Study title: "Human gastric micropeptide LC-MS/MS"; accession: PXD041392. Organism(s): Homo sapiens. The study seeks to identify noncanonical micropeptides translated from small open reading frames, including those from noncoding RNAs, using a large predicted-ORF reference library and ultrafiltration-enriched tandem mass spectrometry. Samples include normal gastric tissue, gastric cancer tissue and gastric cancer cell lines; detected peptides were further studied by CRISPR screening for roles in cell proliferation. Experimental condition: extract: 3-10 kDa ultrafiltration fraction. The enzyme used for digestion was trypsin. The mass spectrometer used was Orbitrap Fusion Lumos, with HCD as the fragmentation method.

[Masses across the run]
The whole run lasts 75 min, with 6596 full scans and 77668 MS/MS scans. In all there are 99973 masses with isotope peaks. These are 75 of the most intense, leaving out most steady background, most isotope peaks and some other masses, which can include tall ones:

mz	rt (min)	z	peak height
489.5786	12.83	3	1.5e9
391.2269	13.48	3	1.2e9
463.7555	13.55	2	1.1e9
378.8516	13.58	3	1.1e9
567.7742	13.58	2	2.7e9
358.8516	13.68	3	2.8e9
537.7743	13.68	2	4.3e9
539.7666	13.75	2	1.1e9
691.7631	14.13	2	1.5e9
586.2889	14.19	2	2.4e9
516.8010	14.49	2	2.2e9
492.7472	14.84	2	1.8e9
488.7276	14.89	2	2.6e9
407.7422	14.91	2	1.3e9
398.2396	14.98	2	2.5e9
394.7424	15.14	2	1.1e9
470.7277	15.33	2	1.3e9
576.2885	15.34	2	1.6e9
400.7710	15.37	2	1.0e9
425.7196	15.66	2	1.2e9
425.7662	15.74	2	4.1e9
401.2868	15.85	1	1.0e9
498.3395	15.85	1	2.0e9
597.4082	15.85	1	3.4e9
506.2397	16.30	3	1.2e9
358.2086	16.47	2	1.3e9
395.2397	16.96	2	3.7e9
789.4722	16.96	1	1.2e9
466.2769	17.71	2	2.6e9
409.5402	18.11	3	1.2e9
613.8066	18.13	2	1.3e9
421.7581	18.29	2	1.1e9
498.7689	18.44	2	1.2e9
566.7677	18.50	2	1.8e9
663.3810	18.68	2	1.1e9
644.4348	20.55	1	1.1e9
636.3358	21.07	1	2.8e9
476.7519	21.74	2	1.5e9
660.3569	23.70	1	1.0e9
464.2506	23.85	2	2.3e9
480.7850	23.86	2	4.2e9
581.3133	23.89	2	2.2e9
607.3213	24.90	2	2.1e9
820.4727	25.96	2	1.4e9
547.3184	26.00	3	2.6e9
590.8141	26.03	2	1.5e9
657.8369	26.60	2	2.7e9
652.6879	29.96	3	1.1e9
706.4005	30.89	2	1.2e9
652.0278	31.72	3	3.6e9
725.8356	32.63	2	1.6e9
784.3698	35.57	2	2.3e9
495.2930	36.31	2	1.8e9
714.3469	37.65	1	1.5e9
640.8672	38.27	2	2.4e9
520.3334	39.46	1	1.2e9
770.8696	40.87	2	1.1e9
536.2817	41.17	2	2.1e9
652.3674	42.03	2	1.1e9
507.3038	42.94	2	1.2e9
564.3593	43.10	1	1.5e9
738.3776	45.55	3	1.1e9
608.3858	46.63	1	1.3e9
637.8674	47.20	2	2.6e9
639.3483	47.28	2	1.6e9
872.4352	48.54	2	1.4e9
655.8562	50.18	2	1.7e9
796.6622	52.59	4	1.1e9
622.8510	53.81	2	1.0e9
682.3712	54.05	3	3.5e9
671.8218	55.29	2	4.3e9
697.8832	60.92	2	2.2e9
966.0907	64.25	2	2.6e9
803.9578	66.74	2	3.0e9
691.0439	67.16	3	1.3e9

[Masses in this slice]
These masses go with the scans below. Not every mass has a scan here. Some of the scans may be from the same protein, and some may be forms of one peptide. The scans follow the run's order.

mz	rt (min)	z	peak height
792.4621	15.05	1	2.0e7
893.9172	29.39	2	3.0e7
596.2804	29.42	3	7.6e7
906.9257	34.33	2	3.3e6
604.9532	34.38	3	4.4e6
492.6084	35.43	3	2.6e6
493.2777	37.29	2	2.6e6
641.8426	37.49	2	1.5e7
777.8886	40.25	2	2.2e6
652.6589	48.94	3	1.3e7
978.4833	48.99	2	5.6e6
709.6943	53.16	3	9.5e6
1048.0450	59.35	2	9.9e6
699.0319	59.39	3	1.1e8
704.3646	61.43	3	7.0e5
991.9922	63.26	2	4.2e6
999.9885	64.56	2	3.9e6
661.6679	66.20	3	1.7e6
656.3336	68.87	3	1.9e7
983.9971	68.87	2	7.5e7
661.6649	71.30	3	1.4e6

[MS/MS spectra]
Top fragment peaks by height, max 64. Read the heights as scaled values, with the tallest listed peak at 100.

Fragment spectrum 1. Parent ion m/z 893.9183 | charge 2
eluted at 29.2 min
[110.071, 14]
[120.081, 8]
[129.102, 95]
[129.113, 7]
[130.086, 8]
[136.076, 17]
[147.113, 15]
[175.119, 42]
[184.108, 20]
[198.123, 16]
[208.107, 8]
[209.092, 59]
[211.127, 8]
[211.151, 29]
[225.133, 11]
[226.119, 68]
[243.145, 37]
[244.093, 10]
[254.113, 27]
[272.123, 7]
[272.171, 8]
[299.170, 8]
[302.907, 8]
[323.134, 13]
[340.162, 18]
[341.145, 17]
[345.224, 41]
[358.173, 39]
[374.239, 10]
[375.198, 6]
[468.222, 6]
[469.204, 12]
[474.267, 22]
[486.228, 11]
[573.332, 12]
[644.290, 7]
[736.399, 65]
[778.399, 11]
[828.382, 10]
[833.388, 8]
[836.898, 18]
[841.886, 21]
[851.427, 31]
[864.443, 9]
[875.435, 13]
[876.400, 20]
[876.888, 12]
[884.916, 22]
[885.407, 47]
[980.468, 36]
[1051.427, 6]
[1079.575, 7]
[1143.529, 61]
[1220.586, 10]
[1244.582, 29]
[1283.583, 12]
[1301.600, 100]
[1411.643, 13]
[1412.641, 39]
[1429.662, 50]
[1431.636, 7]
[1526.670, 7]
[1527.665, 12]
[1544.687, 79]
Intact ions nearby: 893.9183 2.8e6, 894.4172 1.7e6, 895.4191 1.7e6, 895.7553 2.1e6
Match: NKDQGTYEDYVEGLR [99%]
Annotated peaks: 175.119 [y1+ +R]; 345.224 [y3+ +GL]; 474.267 [y4+ +E]; 573.332 [y5+ +V]; 736.399 [y6+ +Y]; 851.427 [y7+ +D]; 980.468 [y8+ +E]; 1143.529 [y9+ +Y]; 1244.582 [y10+ +T]; 1301.600 [y11+ +G]; 1429.662 [y12+ +Q]; 1544.687 [y13+ +D]; 836.898 [y14++ +K]; 243.145 [b2+ +NK]; 358.173 [b3+ +D]; 486.228 [b4+ +Q]; 644.290 [b6+ +GT]; 1051.427 [b9+ +YED]; 1283.583 [y11-H2O+]; 1411.643 [y12-H2O+]; 1412.641 [y12-NH3+]; 1526.670 [y13-H2O+]; 1527.665 [y13-NH3+]; 828.382 [y14-NH3++]; 225.133 [b2-H2O+]; 226.119 [b2-NH3+]; 340.162 [b3-H2O+]; 341.145 [b3-NH3+]; 468.222 [b4-H2O+]; 469.204 [b4-NH3+]; 884.916 [precursor-H2O++]; 885.407 [precursor-NH3++]; 244.093 [internal-DQ]; 129.113 [imm. R]; 136.076 [imm. Y]

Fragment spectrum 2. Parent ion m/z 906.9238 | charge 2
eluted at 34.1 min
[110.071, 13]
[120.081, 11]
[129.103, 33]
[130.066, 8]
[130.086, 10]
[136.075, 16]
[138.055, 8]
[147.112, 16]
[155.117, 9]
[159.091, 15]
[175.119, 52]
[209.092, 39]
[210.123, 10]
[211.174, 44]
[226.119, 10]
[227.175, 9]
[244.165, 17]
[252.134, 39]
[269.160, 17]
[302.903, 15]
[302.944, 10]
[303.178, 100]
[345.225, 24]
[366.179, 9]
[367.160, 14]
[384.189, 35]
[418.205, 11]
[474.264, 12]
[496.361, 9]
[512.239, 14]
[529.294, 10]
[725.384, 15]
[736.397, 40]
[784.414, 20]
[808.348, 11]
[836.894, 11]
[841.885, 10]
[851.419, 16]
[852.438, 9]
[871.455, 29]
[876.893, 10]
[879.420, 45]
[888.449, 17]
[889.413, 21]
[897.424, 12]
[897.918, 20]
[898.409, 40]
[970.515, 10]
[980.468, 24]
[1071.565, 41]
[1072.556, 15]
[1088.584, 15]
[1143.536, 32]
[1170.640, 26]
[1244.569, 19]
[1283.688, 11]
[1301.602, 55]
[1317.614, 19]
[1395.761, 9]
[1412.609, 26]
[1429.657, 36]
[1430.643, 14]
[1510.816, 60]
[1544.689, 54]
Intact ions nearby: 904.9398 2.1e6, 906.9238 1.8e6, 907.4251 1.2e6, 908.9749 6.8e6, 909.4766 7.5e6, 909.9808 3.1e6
Relative to scan 1, the neutral mass is about 26.01 Da heavier. Shared peaks include that scan's y7+, y8+, y9+, y10+, y11+, y12+, y13+ and y14++. Shifted by that mass: scan 1's b2+ to 269.160, b3+ to 384.189, b4+ to 512.239.
Match: [+26.0157]-NKDQGTYEDYVEGLR [90%]
Annotated peaks: 175.119 [y1+ +R]; 345.225 [y3+ +GL]; 474.264 [y4+ +E]; 736.397 [y6+ +YV]; 851.419 [y7+ +D]; 980.468 [y8+ +E]; 1143.536 [y9+ +Y]; 1244.569 [y10+ +T]; 1301.602 [y11+ +G]; 1429.657 [y12+ +Q]; 1544.689 [y13+ +D]; 836.894 [y14++ +K]; 269.160 [b2+ +[+26.0157]-NK]; 384.189 [b3+ +D]; 512.239 [b4+ +Q]; 252.134 [b2-NH3+]; 366.179 [b3-H2O+]; 367.160 [b3-NH3+]; 897.918 [precursor-H2O++]; 898.409 [precursor-NH3++]; 136.075 [imm. Y]

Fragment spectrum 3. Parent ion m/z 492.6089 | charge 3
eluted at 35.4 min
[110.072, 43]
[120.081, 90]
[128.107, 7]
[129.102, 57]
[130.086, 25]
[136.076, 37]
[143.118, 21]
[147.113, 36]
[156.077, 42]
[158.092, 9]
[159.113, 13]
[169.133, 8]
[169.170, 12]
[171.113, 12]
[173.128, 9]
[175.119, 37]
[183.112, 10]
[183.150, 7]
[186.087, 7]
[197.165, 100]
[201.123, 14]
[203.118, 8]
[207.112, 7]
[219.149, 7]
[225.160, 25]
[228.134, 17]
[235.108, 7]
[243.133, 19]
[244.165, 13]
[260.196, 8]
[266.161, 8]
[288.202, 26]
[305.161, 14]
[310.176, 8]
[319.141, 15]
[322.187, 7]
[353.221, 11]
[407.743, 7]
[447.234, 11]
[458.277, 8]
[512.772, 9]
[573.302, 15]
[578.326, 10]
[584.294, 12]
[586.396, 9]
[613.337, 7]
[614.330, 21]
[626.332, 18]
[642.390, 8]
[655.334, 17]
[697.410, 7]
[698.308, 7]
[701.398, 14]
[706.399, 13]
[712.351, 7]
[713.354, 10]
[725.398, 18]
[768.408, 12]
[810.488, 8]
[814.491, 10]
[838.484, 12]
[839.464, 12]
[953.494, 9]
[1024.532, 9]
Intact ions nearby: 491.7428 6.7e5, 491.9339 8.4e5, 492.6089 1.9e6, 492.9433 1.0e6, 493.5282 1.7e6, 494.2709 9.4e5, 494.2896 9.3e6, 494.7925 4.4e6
Match: [+26.0157]-VVAGVANALAHKYH [85%]
Annotated peaks: 156.077 [y1+ +H]; 319.141 [y2+ +Y]; 447.234 [y3+ +K]; 584.294 [y4+ +H]; 655.334 [y5+ +A]; 768.408 [y6+ +L]; 839.464 [y7+ +A]; 953.494 [y8+ +N]; 1024.532 [y9+ +A]; 512.772 [y9++]; 626.332 [y12++ +AGV]; 225.160 [b2+ +[+26.0157]-VV]; 353.221 [b4+ +AG]; 197.165 [a2+]; 228.134 [internal-VAG]; 322.187 [internal-LAH]; 110.072 [imm. H]; 136.076 [imm. Y]

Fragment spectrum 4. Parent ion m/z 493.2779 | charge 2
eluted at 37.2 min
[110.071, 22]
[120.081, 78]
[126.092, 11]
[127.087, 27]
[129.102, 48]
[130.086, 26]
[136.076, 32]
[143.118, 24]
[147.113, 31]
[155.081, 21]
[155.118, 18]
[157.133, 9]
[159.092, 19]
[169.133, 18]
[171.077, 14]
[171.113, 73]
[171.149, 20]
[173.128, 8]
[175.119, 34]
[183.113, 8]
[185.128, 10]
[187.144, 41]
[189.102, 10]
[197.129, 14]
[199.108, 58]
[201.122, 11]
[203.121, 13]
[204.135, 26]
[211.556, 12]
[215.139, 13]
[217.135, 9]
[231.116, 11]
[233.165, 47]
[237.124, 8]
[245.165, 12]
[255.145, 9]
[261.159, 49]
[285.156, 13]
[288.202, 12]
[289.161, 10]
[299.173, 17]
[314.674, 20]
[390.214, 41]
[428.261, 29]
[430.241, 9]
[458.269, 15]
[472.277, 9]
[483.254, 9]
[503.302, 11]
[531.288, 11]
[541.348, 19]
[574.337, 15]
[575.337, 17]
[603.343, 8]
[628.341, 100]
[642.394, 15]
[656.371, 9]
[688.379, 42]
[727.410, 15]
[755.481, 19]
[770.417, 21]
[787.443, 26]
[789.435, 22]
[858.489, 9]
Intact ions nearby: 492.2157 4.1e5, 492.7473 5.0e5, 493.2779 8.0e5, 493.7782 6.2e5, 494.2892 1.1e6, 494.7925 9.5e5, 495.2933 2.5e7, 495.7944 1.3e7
Match: [+26.0157]-TAVNALWGK [85%]
Annotated peaks: 147.113 [y1+ +K]; 204.135 [y2+ +G]; 390.214 [y3+ +W]; 503.302 [y4+ +L]; 574.337 [y5+ +A]; 688.379 [y6+ +N]; 787.443 [y7+ +V]; 858.489 [y8+ +A]; 199.108 [b2+ +[+26.0157]-TA]; 483.254 [b5+ +VNA]; 129.102 [y1-H2O+]; 130.086 [y1-NH3+]; 770.417 [y7-NH3+]; 171.113 [a2+]; 285.156 [internal-AVN]; 299.173 [internal-NAL]; 159.092 [imm. W]

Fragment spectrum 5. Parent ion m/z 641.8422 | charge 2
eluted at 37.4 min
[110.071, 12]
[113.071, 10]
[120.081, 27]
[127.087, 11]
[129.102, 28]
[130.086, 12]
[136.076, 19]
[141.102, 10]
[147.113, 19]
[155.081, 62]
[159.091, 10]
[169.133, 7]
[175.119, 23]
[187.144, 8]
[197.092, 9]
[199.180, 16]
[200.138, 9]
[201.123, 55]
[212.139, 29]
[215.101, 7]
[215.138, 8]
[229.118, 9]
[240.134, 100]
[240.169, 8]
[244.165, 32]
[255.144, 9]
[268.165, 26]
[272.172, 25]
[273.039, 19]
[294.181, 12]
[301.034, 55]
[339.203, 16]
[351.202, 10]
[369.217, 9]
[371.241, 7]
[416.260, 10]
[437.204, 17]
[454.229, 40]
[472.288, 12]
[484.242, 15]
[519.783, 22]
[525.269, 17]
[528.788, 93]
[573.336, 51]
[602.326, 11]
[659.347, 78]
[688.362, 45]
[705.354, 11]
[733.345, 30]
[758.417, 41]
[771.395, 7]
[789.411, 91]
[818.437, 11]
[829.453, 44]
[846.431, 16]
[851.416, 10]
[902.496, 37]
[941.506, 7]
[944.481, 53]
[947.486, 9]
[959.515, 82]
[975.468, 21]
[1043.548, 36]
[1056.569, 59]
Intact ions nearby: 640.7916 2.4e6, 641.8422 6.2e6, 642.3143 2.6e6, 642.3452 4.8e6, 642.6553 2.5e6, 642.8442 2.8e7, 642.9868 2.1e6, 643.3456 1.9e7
Match: [+26.0157]-VNVDAVGGEALGR [85%]
Annotated peaks: 175.119 [y1+ +R]; 416.260 [y4+ +ALG]; 602.326 [y6+ +GE]; 659.347 [y7+ +G]; 758.417 [y8+ +V]; 829.453 [y9+ +A]; 944.481 [y10+ +D]; 1043.548 [y11+ +V]; 240.134 [b2+ +[+26.0157]-VN]; 339.203 [b3+ +V]; 454.229 [b4+ +D]; 525.269 [b5+ +A]; 437.204 [b4-NH3+]; 212.139 [a2+]

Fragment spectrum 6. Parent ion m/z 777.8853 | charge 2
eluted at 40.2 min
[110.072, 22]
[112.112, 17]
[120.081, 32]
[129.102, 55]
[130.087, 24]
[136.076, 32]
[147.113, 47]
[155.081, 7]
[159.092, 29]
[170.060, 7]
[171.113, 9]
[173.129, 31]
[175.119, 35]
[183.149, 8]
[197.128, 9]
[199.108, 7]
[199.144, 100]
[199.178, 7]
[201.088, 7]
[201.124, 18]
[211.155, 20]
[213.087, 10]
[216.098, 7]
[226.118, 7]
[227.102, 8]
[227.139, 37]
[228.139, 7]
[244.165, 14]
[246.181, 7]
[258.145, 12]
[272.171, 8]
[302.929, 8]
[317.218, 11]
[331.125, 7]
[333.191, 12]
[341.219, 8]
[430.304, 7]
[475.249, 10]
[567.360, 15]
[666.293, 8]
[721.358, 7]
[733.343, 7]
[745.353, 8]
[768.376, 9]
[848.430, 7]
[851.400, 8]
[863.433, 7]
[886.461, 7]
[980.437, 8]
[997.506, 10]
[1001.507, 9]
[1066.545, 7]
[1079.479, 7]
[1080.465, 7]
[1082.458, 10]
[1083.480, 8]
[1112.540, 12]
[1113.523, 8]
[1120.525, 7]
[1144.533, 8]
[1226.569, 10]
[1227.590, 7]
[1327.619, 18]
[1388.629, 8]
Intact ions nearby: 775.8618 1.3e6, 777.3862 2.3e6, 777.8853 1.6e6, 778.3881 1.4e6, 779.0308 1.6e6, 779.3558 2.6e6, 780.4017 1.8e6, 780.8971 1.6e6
Match: NLTNDWEDHLAVK [99%]
Annotated peaks: 147.113 [y1+ +K]; 246.181 [y2+ +V]; 317.218 [y3+ +A]; 430.304 [y4+ +L]; 567.360 [y5+ +H]; 997.506 [y8+ +WED]; 1112.540 [y9+ +D]; 1226.569 [y10+ +N]; 1327.619 [y11+ +T]; 129.102 [y1-H2O+]; 130.087 [y1-NH3+]; 331.125 [internal-TND]; 110.072 [imm. H]; 159.092 [imm. W]

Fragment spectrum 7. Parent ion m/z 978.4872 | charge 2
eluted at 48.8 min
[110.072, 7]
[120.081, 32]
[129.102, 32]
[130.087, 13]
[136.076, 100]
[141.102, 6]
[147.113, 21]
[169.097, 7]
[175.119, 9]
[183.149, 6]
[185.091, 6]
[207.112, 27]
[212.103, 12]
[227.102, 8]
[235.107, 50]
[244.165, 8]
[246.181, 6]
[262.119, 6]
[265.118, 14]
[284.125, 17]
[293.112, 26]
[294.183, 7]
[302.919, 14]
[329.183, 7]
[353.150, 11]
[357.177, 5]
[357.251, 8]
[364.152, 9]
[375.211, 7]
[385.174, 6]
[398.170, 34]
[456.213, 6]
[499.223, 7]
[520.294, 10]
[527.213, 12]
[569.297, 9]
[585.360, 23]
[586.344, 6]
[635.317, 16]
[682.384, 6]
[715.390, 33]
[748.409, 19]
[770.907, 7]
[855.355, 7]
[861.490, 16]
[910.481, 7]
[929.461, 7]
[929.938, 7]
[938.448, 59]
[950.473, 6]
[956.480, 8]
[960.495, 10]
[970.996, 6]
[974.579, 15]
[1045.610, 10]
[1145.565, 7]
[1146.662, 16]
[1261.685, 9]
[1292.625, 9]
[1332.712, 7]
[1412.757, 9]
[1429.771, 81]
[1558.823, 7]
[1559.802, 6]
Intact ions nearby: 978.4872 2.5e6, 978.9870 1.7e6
Match: YAYEPADTALLLDNMKK [99%]
Annotated peaks: 147.113 [y1+ +K]; 520.294 [y4+ +NMK]; 635.317 [y5+ +D]; 748.409 [y6+ +L]; 861.490 [y7+ +L]; 974.579 [y8+ +L]; 1045.610 [y9+ +A]; 1146.662 [y10+ +T]; 1261.685 [y11+ +D]; 1332.712 [y12+ +A]; 1429.771 [y13+ +P]; 715.390 [y13++]; 1558.823 [y14+ +E]; 235.107 [b2+ +YA]; 398.170 [b3+ +Y]; 527.213 [b4+ +E]; 129.102 [y1-H2O+]; 130.087 [y1-NH3+]; 1412.757 [y13-NH3+]; 770.907 [y14-H2O++]; 207.112 [a2+]; 141.102 [internal-PA-CO]; 169.097 [internal-PA]; 227.102 [internal-EP]; 265.118 [internal-YE-CO]; 284.125 [internal-PAD]; 293.112 [internal-YE]; 364.152 [internal-AYE]; 385.174 [internal-PADT]; 456.213 [internal-PADTA]; 569.297 [internal-PADTAL]; 136.076 [imm. Y]

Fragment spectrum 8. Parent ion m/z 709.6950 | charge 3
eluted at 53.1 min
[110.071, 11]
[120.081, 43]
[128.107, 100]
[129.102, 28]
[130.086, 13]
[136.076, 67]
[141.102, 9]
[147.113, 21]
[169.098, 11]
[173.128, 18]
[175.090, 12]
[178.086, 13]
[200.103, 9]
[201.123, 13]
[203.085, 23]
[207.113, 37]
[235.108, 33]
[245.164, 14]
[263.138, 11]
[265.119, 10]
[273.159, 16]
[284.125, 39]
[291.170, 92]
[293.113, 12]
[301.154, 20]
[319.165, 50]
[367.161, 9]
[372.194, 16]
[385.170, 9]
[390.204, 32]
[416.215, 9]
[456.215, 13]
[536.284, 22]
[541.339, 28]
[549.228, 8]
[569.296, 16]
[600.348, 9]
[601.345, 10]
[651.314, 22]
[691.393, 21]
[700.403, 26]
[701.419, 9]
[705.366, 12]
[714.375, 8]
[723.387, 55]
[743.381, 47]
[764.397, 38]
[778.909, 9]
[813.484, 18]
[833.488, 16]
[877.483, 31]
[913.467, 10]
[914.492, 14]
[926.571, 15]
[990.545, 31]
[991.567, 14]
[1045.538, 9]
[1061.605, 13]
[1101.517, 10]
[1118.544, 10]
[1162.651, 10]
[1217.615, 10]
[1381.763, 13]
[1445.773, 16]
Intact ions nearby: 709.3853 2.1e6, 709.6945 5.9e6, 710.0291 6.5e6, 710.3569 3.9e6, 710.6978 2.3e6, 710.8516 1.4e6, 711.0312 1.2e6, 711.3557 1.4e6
Match: [+42.0106]-LYAYEPADTALLLDNM[+15.9949]KK [80%]
Annotated peaks: 147.113 [y1+ +K]; 536.284 [y4+ +NM[+15.9949]K]; 651.314 [y5+ +D]; 764.397 [y6+ +L]; 877.483 [y7+ +L]; 1061.605 [y9+ +AL]; 1162.651 [y10+ +T]; 1445.773 [y13+ +PAD]; 723.387 [y13++]; 319.165 [b2+ +[+42.0106]-LY]; 390.204 [b3+ +A]; 129.102 [y1-H2O+]; 130.086 [y1-NH3+]; 700.403 [y6-CH4SO+]; 813.484 [y7-CH4SO+]; 926.571 [y8-CH4SO+]; 1381.763 [y13-CH4SO+]; 691.393 [y13-CH4SO++]; 714.375 [y13-H2O++]; 778.909 [y14-H2O++]; 301.154 [b2-H2O+]; 372.194 [b3-H2O+]; 128.107 [a1+]; 291.170 [a2+]; 141.102 [internal-PA-CO]; 169.098 [internal-PA]; 207.113 [internal-YA-CO]; 235.108 [internal-YA]; 265.119 [internal-YE-CO]; 284.125 [internal-PAD]; 293.113 [internal-YE]; 385.170 [internal-PADT]; 569.296 [internal-PADTAL]; 136.076 [imm. Y]

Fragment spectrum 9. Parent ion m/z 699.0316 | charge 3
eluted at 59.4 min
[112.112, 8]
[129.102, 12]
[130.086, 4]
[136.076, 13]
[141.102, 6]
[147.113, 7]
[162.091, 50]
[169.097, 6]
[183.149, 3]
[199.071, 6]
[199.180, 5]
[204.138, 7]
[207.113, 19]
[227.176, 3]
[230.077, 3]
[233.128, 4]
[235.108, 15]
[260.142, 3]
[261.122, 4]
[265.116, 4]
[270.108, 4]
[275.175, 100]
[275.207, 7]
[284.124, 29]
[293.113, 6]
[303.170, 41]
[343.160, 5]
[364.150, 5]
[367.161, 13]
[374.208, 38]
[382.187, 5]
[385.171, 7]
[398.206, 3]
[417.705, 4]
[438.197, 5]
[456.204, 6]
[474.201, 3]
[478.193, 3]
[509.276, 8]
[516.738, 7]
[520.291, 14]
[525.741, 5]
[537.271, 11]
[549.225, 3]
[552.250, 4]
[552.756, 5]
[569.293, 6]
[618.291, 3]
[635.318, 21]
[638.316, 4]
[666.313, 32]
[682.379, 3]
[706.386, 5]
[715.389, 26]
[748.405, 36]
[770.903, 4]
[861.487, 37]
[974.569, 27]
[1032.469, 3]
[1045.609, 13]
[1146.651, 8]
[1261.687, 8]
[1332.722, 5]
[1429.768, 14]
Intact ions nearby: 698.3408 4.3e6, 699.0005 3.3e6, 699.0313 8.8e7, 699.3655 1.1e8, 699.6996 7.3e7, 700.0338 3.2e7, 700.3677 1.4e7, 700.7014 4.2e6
Against scan 7, this peptide measures about 139.11 Da heavier. Recurring here: scan 7's y7+, y8+, y9+, y10+, y11+, y12+, y13+ and y13++. Shifted by that mass: that scan's b3+ to 537.271 (b4+ here), b4+ to 666.313 (b5+ here).
Match: [+26.0157]-LYAYEPADTALLLDNMKK [85%]
Annotated peaks: 147.113 [y1+ +K]; 275.207 [y2+ +K]; 520.291 [y4+ +NM]; 635.318 [y5+ +D]; 748.405 [y6+ +L]; 861.487 [y7+ +L]; 974.569 [y8+ +L]; 1045.609 [y9+ +A]; 1146.651 [y10+ +T]; 1261.687 [y11+ +D]; 1332.722 [y12+ +A]; 1429.768 [y13+ +P]; 715.389 [y13++]; 303.170 [b2+ +[+26.0157]-LY]; 374.208 [b3+ +A]; 537.271 [b4+ +Y]; 666.313 [b5+ +E]; 129.102 [y1-H2O+]; 130.086 [y1-NH3+]; 618.291 [y5-NH3+]; 706.386 [y13-H2O++]; 770.903 [y14-H2O++]; 1032.469 [b9-H2O+]; 112.112 [a1+]; 275.175 [a2+]; 509.276 [a4+]; 638.316 [a5+]; 141.102 [internal-PA-CO]; 169.097 [internal-PA]; 199.180 [internal-LL-CO]; 207.113 [internal-YA-CO]; 227.176 [internal-LL]; 230.077 [internal-DN]; 235.108 [internal-YA]; 260.142 [internal-MK]; 265.116 [internal-YE-CO]; 284.124 [internal-PAD]; 293.113 [internal-YE]; 343.160 [internal-LDN]; 364.150 [internal-AYE]; 385.171 [internal-PADT]; 474.201 [internal-LDNM]; 569.293 [internal-PADTAL]; 136.076 [imm. Y]

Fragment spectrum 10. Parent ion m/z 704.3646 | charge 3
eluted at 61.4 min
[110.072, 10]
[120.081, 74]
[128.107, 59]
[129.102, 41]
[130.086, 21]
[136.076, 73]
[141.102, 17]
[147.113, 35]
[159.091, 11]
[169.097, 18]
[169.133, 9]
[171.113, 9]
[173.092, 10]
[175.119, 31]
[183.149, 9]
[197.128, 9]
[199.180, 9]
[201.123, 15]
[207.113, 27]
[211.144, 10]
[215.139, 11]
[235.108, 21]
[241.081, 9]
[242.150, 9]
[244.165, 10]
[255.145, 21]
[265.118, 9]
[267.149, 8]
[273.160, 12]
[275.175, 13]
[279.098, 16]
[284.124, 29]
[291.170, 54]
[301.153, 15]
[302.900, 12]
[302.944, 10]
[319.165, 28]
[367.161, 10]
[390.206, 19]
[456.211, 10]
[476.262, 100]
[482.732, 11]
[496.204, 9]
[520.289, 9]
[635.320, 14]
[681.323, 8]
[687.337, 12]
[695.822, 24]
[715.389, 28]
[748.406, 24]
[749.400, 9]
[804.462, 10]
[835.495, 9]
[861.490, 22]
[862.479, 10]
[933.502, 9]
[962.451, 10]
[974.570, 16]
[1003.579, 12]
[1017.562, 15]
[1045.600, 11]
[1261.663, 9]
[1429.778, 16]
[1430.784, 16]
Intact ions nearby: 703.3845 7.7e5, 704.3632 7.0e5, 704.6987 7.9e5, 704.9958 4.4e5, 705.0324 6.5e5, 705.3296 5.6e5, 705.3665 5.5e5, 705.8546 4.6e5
Relative to scan 9, this peptide measures about 16.00 Da heavier. Shared peaks include that scan's y5+, y6+, y7+, y8+, y9+, y11+, y13+ and y13++. Moved by the same mass: scan 9's b2+ to 319.165, b3+ to 390.206.
Match: [+42.0106]-LYAYEPADTALLLDNMKK [85%]
Annotated peaks: 147.113 [y1+ +K]; 520.289 [y4+ +NMK]; 635.320 [y5+ +D]; 748.406 [y6+ +L]; 861.490 [y7+ +L]; 974.570 [y8+ +L]; 1045.600 [y9+ +A]; 1261.663 [y11+ +DT]; 1429.778 [y13+ +PA]; 715.389 [y13++]; 319.165 [b2+ +[+42.0106]-LY]; 390.206 [b3+ +A]; 129.102 [y1-H2O+]; 130.086 [y1-NH3+]; 301.153 [b2-H2O+]; 128.107 [a1+]; 291.170 [a2+]; 284.124 [internal-PAD]; 456.211 [internal-PADTA]; 136.076 [imm. Y]; 1430.784 [y13+ isotope]

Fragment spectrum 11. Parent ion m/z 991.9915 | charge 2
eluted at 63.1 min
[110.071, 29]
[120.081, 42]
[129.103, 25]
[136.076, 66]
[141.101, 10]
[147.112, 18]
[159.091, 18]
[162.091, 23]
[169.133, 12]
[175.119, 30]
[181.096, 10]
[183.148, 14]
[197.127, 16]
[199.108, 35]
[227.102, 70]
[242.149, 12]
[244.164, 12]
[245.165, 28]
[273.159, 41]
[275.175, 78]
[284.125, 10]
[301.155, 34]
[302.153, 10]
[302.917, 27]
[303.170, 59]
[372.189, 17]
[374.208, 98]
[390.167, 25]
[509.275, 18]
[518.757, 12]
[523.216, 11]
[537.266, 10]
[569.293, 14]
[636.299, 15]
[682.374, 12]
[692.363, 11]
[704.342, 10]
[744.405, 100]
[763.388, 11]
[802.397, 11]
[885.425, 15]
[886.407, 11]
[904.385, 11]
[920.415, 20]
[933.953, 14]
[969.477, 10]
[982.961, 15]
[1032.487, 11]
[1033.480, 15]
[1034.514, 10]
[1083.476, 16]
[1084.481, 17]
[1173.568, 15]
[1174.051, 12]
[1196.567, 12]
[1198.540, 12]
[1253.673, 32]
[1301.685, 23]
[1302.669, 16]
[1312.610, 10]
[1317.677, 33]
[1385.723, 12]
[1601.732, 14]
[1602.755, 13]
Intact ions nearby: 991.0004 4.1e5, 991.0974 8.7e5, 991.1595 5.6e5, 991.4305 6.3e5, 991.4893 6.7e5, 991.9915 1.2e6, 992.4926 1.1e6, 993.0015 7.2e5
Match: [+26.0157]-LYAYEPADTALLLDNM[+15.9949]K [40%]
Annotated peaks: 147.112 [y1+ +K]; 523.216 [y4+ +DNM[+15.9949]]; 636.299 [y5+ +L]; 1317.677 [y12+]; 303.170 [b2+ +[+26.0157]-LY]; 374.208 [b3+ +A]; 537.266 [b4+ +Y]; 129.103 [y1-H2O+]; 509.275 [y9-NH3++]; 1253.673 [y12-CH4SO+]; 1032.487 [b9-H2O+]; 275.175 [a2+]; 284.125 [internal-PAD]; 390.167 [internal-YEP]; 569.293 [internal-PADTAL]; 136.076 [imm. Y]

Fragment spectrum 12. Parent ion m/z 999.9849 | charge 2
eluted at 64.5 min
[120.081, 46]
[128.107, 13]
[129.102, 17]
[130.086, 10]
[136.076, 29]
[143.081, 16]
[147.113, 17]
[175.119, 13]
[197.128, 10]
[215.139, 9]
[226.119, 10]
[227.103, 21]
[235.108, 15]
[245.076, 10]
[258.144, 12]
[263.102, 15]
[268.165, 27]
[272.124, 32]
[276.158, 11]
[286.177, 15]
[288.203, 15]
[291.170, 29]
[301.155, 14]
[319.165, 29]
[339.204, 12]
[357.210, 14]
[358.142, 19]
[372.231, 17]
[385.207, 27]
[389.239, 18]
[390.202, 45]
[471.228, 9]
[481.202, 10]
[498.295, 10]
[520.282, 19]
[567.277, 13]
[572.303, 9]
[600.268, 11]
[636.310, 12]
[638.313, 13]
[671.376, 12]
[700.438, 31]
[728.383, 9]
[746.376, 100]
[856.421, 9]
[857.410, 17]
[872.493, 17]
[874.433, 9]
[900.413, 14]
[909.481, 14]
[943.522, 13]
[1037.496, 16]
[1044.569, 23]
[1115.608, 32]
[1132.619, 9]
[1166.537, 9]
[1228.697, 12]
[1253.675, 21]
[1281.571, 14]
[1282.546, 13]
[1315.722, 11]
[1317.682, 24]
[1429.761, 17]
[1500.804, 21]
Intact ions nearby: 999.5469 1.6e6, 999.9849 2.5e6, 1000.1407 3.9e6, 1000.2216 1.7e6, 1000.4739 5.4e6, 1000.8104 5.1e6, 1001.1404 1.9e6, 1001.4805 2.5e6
Match: [+42.0106]-LYAYEPADTALLLDNM[+15.9949]K [35%]
Annotated peaks: 147.113 [y1+ +K]; 1317.682 [y12+]; 319.165 [b2+ +[+42.0106]-LY]; 390.202 [b3+ +A]; 129.102 [y1-H2O+]; 130.086 [y1-NH3+]; 572.303 [y5-CH4SO+]; 1253.675 [y12-CH4SO+]; 301.155 [b2-H2O+]; 128.107 [a1+]; 291.170 [a2+]; 136.076 [imm. Y]

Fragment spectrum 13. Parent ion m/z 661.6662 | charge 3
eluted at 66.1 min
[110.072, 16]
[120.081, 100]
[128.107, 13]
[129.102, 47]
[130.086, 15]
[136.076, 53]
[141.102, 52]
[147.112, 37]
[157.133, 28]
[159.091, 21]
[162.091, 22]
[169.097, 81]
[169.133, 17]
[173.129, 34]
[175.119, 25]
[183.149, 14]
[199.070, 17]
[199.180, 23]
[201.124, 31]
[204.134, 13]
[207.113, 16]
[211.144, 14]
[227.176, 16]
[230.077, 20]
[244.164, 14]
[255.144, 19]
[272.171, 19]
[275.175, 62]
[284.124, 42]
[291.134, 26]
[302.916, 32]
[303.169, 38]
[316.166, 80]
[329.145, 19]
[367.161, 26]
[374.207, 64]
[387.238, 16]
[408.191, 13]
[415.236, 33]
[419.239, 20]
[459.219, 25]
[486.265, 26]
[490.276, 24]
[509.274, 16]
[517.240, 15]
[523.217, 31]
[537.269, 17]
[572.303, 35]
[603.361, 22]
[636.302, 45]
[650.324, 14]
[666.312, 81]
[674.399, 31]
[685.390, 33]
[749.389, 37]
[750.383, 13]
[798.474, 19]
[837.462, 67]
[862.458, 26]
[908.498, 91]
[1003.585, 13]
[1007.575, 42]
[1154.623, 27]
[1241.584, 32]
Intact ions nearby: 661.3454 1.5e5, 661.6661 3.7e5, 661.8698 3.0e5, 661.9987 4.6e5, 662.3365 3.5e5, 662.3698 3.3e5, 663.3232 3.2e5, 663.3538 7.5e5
Against scan 9, this peptide measures about 112.10 Da lighter. Recurring here: scan 9's b2+, b3+, b4+, b5+ and y1+. Moved by the same mass: scan 9's y4+ to 408.191 (y3+ here), y5+ to 523.217 (y4+ here), y6+ to 636.302 (y5+ here), y7+ to 749.389 (y6+ here), y8+ to 862.458 (y7+ here).
Match: [+26.0157]-LYAYEPADTALLLDNM[+15.9949]K [90%]
Annotated peaks: 147.112 [y1+ +K]; 408.191 [y3+ +NM[+15.9949]]; 523.217 [y4+ +D]; 636.302 [y5+ +L]; 749.389 [y6+ +L]; 862.458 [y7+ +L]; 303.169 [b2+ +[+26.0157]-LY]; 374.207 [b3+ +A]; 537.269 [b4+ +Y]; 666.312 [b5+ +E]; 129.102 [y1-H2O+]; 130.086 [y1-NH3+]; 459.219 [y4-CH4SO+]; 572.303 [y5-CH4SO+]; 685.390 [y6-CH4SO+]; 798.474 [y7-CH4SO+]; 509.274 [y9-NH3++]; 650.324 [y12-H2O++]; 275.175 [a2+]; 284.124 [internal-PAD]; 136.076 [imm. Y]

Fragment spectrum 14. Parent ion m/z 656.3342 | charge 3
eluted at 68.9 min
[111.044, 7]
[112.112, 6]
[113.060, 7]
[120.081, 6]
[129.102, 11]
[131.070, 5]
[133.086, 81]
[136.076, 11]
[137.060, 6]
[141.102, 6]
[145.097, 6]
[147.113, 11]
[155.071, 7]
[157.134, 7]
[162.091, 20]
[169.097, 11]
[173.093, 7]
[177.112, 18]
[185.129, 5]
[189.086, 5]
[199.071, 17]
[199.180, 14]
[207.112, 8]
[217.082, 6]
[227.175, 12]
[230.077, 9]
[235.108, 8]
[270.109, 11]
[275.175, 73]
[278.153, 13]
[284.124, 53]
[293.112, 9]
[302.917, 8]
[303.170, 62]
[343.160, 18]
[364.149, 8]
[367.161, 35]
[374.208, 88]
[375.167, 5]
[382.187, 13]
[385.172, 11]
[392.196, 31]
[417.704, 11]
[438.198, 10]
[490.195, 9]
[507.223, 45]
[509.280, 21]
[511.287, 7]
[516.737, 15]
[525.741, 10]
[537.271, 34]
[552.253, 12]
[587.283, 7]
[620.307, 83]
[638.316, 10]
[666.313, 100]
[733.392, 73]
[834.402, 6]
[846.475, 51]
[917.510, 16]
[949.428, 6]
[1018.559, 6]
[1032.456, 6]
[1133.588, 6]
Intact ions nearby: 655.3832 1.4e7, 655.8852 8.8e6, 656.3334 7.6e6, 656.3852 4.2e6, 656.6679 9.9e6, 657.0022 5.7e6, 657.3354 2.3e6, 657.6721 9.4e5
Against scan 13, this peptide measures about 16.00 Da lighter. The peaks in common include scan 13's b2+, b3+, b4+, b5+ and y1+. Moved by the same mass: that scan's y3+ to 392.196, y4+ to 507.223, y5+ to 620.307, y6+ to 733.392, y7+ to 846.475.
Match: [+26.0157]-LYAYEPADTALLLDNMK [90%]
Annotated peaks: 147.113 [y1+ +K]; 278.153 [y2+ +M]; 392.196 [y3+ +N]; 507.223 [y4+ +D]; 620.307 [y5+ +L]; 733.392 [y6+ +L]; 846.475 [y7+ +L]; 917.510 [y8+ +A]; 1018.559 [y9+ +T]; 1133.588 [y10+ +D]; 303.170 [b2+ +[+26.0157]-LY]; 374.208 [b3+ +A]; 537.271 [b4+ +Y]; 666.313 [b5+ +E]; 834.402 [b7+ +PA]; 949.428 [b8+ +D]; 129.102 [y1-H2O+]; 375.167 [y3-NH3+]; 490.195 [y4-NH3+]; 112.112 [a1+]; 275.175 [a2+]; 638.316 [a5+]; 141.102 [internal-PA-CO]; 145.097 [internal-TA-CO]; 157.134 [internal-AL-CO]; 169.097 [internal-PA]; 173.093 [internal-TA]; 185.129 [internal-AL]; 189.086 [internal-DT-CO]; 199.071 [internal-DT-H2O]; 199.180 [internal-LL-CO]; 207.112 [internal-YA-CO]; 217.082 [internal-DT]; 227.175 [internal-LL]; 230.077 [internal-DN]; 235.108 [internal-YA]; 284.124 [internal-PAD]; 293.112 [internal-YE]; 343.160 [internal-LDN]; 364.149 [internal-AYE]; 385.172 [internal-PADT]; 136.076 [imm. Y]

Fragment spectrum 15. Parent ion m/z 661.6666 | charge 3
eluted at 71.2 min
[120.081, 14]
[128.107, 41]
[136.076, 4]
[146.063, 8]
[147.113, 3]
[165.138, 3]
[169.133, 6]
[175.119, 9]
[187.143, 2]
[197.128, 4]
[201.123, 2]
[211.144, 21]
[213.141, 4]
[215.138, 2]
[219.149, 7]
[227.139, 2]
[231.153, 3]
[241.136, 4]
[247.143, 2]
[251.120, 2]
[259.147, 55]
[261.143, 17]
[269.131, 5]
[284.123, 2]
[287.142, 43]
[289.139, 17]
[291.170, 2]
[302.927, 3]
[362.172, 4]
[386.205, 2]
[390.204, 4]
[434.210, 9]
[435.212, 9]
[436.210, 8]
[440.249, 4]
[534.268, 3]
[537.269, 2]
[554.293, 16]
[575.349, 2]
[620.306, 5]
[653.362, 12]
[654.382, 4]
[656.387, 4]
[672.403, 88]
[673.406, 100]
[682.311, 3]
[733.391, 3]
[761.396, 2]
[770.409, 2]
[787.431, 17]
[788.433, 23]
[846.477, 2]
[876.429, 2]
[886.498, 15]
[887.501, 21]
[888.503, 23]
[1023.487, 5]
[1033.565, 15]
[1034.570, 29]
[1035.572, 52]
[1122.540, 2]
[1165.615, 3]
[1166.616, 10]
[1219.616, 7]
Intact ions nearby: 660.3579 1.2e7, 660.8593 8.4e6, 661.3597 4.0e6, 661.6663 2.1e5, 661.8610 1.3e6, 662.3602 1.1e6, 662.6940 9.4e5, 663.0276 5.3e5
Match: [+42.0106]-LYAYEPADTALLLDNMK [40%]
Annotated peaks: 147.113 [y1+ +K]; 620.306 [y5+]; 733.391 [y6+ +L]; 846.477 [y7+ +L]; 390.204 [b3+ +[+42.0106]-LYA]; 682.311 [b5+ +YE]; 128.107 [a1+]; 291.170 [a2+]; 136.076 [imm. Y]

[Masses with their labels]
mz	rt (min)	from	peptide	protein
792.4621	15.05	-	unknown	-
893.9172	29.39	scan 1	NKDQGTYEDYVEGLR	MYL6
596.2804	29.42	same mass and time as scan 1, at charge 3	NKDQGTYEDYVEGLR	MYL6
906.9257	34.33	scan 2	[+26.0157]-NKDQGTYEDYVEGLR	MYL6
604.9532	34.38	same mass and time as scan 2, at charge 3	[+26.0157]-NKDQGTYEDYVEGLR	MYL6
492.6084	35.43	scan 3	[+26.0157]-VVAGVANALAHKYH	HBD (or a close relative)
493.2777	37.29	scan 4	[+26.0157]-TAVNALWGK	HBD (or a close relative)
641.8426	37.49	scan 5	[+26.0157]-VNVDAVGGEALGR	HBD (or a close relative)
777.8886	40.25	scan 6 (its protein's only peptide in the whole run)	NLTNDWEDHLAVK	HSP90AA2P (rests on one peptide)
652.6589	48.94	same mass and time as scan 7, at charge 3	YAYEPADTALLLDNMKK	AGR2
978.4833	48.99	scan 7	YAYEPADTALLLDNMKK	AGR2
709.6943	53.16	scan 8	[+42.0106]-LYAYEPADTALLLDNM[+15.9949]KK (uncertain)	AGR2, if the peptide is right
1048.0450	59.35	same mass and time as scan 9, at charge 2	[+26.0157]-LYAYEPADTALLLDNMKK	AGR2
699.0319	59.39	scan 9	[+26.0157]-LYAYEPADTALLLDNMKK	AGR2
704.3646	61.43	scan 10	[+42.0106]-LYAYEPADTALLLDNMKK	AGR2
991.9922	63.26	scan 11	[+26.0157]-LYAYEPADTALLLDNM[+15.9949]K (only a guess)	AGR2, if the peptide is right
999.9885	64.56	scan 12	[+42.0106]-LYAYEPADTALLLDNM[+15.9949]K (only a guess)	AGR2, if the peptide is right
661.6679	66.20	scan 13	[+26.0157]-LYAYEPADTALLLDNM[+15.9949]K	AGR2
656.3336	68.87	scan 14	[+26.0157]-LYAYEPADTALLLDNMK	AGR2
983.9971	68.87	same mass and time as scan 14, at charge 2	[+26.0157]-LYAYEPADTALLLDNMK	AGR2
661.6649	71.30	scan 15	[+42.0106]-LYAYEPADTALLLDNMK (only a guess)	AGR2, if the peptide is right

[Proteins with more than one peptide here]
- Scans 3, 4 and 5: 3 peptides of Hemoglobin subunit delta (HBD, P02042). These scans cover residues 10-31 and 134-147 of its 147 residues. 1 of the peptides could also come from a close relative.
- Scans 7, 9, 10, 13 and 14: 3 peptides of Anterior gradient protein 2 homolog (AGR2, O95994). These scans cover residues 149-166 of its 175 residues. Scans 8, 11, 12 and 15 may belong here too.